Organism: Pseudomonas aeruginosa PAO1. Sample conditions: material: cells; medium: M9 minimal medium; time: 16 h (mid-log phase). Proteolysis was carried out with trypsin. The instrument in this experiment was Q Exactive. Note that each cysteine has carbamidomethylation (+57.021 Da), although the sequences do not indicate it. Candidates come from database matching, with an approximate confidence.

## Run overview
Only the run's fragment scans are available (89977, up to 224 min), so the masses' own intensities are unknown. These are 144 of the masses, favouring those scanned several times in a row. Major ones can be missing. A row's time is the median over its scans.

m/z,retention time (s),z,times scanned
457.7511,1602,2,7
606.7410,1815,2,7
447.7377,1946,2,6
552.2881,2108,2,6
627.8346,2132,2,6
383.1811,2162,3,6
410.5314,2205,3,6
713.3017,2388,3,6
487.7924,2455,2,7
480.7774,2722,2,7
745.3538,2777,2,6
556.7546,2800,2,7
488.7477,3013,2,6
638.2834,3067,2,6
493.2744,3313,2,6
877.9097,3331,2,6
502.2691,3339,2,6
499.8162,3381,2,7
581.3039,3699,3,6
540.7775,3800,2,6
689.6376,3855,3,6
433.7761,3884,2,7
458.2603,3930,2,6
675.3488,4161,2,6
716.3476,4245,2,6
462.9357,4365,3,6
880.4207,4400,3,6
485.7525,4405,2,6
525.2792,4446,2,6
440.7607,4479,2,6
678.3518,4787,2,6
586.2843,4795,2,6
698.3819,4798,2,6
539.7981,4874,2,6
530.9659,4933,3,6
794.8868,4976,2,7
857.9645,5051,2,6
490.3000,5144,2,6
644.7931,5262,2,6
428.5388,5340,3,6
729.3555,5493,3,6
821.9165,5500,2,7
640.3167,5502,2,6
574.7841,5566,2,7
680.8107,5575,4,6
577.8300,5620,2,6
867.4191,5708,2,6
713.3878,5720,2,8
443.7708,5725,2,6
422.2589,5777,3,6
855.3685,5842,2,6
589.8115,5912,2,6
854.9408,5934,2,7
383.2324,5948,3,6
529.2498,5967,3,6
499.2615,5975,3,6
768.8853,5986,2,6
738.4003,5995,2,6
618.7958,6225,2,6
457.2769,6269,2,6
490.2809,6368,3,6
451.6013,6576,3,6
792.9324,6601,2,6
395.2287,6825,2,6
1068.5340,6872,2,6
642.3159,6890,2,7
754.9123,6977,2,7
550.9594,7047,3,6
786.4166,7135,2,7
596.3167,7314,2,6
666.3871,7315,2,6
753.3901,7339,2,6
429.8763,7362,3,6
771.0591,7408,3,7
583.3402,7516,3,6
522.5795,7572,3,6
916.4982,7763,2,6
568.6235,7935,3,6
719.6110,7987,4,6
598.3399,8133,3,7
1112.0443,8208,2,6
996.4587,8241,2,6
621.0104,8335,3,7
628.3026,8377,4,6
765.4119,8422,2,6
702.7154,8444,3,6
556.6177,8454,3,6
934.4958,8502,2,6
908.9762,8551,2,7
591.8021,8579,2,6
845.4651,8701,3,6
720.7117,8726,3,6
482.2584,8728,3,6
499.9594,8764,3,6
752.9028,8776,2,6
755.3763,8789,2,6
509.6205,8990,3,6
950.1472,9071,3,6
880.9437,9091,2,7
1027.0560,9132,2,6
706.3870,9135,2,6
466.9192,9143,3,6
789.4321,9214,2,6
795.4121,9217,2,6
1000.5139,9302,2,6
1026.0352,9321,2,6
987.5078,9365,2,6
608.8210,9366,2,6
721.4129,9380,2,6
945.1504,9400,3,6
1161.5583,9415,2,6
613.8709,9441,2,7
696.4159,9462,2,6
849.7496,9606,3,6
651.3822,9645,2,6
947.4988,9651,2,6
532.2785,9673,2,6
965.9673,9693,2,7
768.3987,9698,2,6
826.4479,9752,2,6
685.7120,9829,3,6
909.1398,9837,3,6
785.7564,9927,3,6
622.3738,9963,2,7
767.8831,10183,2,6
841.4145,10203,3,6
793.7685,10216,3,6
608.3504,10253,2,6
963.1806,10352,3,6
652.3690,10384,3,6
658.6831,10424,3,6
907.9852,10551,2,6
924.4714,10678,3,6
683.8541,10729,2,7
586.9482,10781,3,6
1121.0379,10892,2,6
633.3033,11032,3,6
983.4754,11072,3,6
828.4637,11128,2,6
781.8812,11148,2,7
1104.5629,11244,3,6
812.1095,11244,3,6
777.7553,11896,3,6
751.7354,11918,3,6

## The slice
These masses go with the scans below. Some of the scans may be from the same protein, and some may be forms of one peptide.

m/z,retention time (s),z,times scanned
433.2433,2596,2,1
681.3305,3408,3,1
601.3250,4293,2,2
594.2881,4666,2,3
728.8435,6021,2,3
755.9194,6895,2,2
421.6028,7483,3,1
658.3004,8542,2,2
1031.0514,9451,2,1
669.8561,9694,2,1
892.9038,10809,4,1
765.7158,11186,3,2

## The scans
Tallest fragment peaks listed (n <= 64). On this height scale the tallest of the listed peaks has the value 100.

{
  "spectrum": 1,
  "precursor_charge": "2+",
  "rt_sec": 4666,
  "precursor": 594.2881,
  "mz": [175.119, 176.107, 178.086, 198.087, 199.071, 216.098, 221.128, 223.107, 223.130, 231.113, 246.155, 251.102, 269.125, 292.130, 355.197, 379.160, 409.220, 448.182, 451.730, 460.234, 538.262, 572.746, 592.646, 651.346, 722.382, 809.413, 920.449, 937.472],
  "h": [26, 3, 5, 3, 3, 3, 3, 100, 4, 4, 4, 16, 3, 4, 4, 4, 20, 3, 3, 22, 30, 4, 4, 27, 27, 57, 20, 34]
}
Fragment ions: 175.119 y1; 246.155 y2; 409.220 y3; 538.262 y4; 651.346 y5; 722.382 y6; 809.413 y7; 937.472 y8; 251.102 b2; 379.160 b3; 920.449 y8-NH3; 460.234 y8-H2O^2; 448.182 b4-H2O; 223.107 a2; 198.087 int(QS-H2O); 216.098 int(QS); 292.130 int(YQ)
Ranking: {"SYQSAIEYAR": "very strong"}

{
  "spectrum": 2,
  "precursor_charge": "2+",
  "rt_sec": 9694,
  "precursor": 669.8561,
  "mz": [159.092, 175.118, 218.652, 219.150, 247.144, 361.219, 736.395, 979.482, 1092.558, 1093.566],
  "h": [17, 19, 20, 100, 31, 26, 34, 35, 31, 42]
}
Fragment ions: 175.118 y1; 361.219 y3; 736.395 y6; 979.482 y8; 1092.558 y9; 247.144 b2; 219.150 a2; 1093.566 y9 iso1
Ranking: {"FVLNEVFEVSR": "very strong"}

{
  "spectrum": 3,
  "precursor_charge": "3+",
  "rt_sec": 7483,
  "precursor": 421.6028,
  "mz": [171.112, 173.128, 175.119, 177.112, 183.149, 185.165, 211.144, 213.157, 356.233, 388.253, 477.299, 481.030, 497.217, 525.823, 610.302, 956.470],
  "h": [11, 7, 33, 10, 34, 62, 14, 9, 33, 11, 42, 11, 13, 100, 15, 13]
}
Fragment ions: 175.119 y1; 356.233 y6^2; 477.299 y8^2; 525.823 y9^2; 213.157 b2; 185.165 a2; 171.112 int(LG); 183.149 int(PL-CO); 211.144 int(PL)
Ranking: {"LVPLELRPLGR": "strong"}

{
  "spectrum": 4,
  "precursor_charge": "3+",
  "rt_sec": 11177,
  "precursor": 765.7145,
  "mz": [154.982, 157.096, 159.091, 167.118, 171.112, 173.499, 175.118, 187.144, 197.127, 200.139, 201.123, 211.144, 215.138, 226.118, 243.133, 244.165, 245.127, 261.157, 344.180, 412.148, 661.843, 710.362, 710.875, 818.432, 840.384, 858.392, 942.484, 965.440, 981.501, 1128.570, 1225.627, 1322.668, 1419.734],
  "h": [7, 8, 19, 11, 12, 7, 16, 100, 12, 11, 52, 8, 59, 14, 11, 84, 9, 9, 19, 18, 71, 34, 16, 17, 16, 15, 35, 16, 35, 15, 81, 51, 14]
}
Fragment ions: 244.165 y2; 818.432 y7; 981.501 y8; 1128.570 y9; 1225.627 y10; 1322.668 y11; 661.843 y11^2; 1419.734 y12; 710.362 y12^2; 215.138 b2; 344.180 b3; 197.127 b2-H2O; 858.392 b8-H2O; 187.144 a2; 211.144 int(LP); 243.133 int(LE); 245.127 int(PF); 159.091 imm W
Ranking: {"TLEWATSSPPPFYNFAELPK": "strong"}

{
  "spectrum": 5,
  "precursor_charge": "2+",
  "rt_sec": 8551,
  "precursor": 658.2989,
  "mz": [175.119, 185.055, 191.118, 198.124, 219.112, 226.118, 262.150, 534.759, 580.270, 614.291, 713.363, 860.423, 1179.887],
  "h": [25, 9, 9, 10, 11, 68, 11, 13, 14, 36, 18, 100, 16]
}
Fragment ions: 175.119 y1; 614.291 y4; 713.363 y5; 860.423 y6; 534.759 y8-NH3^2; 198.124 int(PQ-CO); 226.118 int(PQ)
Ranking: {"DDPQFVEYFR": "strong"}

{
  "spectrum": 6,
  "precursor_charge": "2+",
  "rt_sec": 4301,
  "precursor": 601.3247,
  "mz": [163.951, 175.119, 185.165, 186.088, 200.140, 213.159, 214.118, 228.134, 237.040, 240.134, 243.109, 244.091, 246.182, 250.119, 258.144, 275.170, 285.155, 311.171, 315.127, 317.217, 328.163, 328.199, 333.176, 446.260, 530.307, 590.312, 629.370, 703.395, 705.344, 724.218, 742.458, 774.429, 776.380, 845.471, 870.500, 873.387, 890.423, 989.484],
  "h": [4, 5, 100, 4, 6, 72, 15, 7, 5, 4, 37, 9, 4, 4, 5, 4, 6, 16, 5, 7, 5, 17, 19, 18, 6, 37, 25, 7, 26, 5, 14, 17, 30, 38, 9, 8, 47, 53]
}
Fragment ions: 333.176 y3; 446.260 y4; 590.312 y6; 705.344 y7; 776.380 y8; 890.423 y9; 989.484 y10; 213.159 b2; 258.144 y2-H2O; 873.387 y9-NH3; 185.165 a2; 186.088 int(NA); 214.118 int(VN); 244.091 int(ADG); 285.155 int(VNA)
Ranking: {"VLVNADGSLGEK": "very strong"}
Looks chimeric with: AGNIAAEGSIAVK (2+, m/z 600.83): 243.109 b3; 246.182 y2; 317.217 y3; 703.395 y7; 774.429 y8; 845.471 y9

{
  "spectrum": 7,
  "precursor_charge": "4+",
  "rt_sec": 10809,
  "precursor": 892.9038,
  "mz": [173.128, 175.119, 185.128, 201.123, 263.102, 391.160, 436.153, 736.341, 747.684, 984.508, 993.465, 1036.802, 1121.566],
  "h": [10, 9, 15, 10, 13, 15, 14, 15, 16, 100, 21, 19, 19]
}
Fragment ions: 175.119 y1; 984.508 y9; 1121.566 y10; 391.160 b4; 185.128 int(AL); 263.102 int(FD)
Ranking: {"AGFDAEDVAAHWQQICDFENAAHPADNVEALR as its M+1 isotope": "weak"}

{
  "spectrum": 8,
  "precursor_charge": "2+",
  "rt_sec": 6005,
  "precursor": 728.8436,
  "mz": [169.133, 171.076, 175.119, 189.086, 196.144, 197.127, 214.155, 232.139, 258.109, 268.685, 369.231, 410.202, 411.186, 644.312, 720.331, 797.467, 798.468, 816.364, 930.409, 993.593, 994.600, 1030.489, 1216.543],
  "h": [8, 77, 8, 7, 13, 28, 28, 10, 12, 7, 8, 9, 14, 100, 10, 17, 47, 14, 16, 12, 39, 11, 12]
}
Fragment ions: 175.119 y1; 232.139 y2; 644.312 y5; 816.364 y7; 930.409 y8; 410.202 b4-H2O; 411.186 b4-NH3; 214.155 a2; 720.331 parent-NH3^2
Ranking: {"QLADVNGDPWEGR": "strong"}

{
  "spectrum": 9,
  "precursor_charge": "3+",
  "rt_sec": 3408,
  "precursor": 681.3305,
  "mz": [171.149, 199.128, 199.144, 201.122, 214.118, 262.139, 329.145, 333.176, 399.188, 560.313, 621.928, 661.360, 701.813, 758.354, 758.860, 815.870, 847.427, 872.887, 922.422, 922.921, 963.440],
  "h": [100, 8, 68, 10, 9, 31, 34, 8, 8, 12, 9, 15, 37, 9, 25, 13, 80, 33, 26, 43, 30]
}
Fragment ions: 262.139 y2; 333.176 y3; 963.440 y11; 701.813 y16^2; 758.354 y17^2; 815.870 y18^2; 872.887 y19^2; 922.422 y20^2; 199.144 b2; 171.149 a2; 214.118 int(VN); 329.145 int(VND); 922.921 y20^2 iso1
Ranking: {"VVVNDLGGSTHGEGASASAADK": "strong"}

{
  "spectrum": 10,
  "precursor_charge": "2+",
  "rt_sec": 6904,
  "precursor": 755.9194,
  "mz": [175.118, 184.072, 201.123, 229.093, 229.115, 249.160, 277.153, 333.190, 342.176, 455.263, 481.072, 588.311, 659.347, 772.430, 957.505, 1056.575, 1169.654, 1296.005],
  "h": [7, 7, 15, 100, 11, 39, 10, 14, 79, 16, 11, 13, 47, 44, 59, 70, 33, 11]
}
Fragment ions: 175.118 y1; 333.190 y3; 588.311 y6; 659.347 y7; 772.430 y8; 957.505 y10; 1056.575 y11; 1169.654 y12; 229.093 b2; 342.176 b3; 455.263 b4
Ranking: {"NNILVNAIAPTGGTR": "very strong"}

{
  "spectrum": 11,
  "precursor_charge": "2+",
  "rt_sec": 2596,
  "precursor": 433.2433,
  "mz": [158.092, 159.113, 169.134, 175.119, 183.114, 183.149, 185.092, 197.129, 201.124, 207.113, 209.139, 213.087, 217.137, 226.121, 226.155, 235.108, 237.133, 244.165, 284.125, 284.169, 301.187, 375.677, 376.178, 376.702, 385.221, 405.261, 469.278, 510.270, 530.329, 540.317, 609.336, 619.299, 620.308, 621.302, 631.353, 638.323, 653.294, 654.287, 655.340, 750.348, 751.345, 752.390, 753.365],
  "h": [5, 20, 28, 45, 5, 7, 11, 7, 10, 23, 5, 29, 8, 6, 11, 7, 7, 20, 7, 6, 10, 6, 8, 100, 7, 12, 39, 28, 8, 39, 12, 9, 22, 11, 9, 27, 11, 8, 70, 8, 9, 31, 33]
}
Fragment ions: 244.165 y2; 301.187 y3; 469.278 y5; 540.317 y6; 655.340 y7; 752.390 y8; 376.702 y8^2; 226.155 y2-H2O; 638.323 y7-NH3; 183.149 a2; 185.092 int(PD-CO); 213.087 int(PD); 284.125 int(PDA)
Ranking: {"LPDAPAGPK": "very strong"}

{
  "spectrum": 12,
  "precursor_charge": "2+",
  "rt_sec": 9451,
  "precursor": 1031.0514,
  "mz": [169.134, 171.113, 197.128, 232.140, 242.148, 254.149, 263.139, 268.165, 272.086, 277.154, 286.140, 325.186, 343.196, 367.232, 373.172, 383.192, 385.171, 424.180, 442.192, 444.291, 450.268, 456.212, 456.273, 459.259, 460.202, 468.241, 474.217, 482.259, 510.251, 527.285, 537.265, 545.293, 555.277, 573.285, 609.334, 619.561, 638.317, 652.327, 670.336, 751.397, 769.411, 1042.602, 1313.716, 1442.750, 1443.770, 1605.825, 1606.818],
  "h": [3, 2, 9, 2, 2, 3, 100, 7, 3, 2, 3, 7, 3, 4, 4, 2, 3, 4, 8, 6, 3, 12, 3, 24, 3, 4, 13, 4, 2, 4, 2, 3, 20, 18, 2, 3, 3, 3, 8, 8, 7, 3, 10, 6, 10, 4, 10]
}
Fragment ions: 232.140 y2; 444.291 y4; 1313.716 y13; 1442.750 y14; 1605.825 y15; 343.196 b3; 456.273 b4; 197.128 b2-H2O; 325.186 b3-H2O
Ranking: {"ITQIYEGTNGIQALDLVGR": "strong"}

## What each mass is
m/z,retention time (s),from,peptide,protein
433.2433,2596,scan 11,LPDAPAGPK,3-methylmercaptopropionyl-CoA dehydrogenase (Q9I610)
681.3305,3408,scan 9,VVVNDLGGSTHGEGASASAADK,Probable short-chain dehydrogenase (Q9HYH8)
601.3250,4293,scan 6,VLVNADGSLGEK,3-methylmercaptopropionyl-CoA dehydrogenase (Q9I610)
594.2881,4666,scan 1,SYQSAIEYAR,3-methylmercaptopropionyl-CoA dehydrogenase (Q9I610)
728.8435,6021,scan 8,QLADVNGDPWEGR,cyoB
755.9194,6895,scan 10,NNILVNAIAPTGGTR,Probable short-chain dehydrogenase (Q9HYH8)
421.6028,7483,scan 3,LVPLELRPLGR,ppc
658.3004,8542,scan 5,DDPQFVEYFR,ppc
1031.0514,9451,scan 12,ITQIYEGTNGIQALDLVGR,3-methylmercaptopropionyl-CoA dehydrogenase (Q9I610)
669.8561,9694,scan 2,FVLNEVFEVSR,3-methylmercaptopropionyl-CoA dehydrogenase (Q9I610)
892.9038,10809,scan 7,AGFDAEDVAAHWQQICDFENAAHPADNVEALR as its M+1 isotope (uncertain),"Probable short-chain dehydrogenase (Q9HYH8), if the peptide is right"
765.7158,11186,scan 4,TLEWATSSPPPFYNFAELPK,cyoB

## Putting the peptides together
- Scans 1, 2, 6, 11 and 12: 5 peptides of 3-methylmercaptopropionyl-CoA dehydrogenase (PA0508, Q9I610). These scans cover residues 13-23, 218-226, 236-247, 311-320 and 437-455 of its 592 residues.
- Scans 3 and 5: 2 peptides of Phosphoenolpyruvate carboxylase (ppc, Q9HXV3). These scans cover residues 673-682 and 784-794 of its 878 residues.
- Scans 4 and 8: 2 peptides of Cytochrome bo(3) ubiquinol oxidase subunit 1 (cyoB, Q9I426). These scans cover residues 525-557 of its 658 residues.
- Scans 9 and 10: 2 peptides of Probable short-chain dehydrogenase (PA3427, Q9HYH8). These scans cover residues 36-57 and 185-199 of its 303 residues. Scan 7 may belong here too.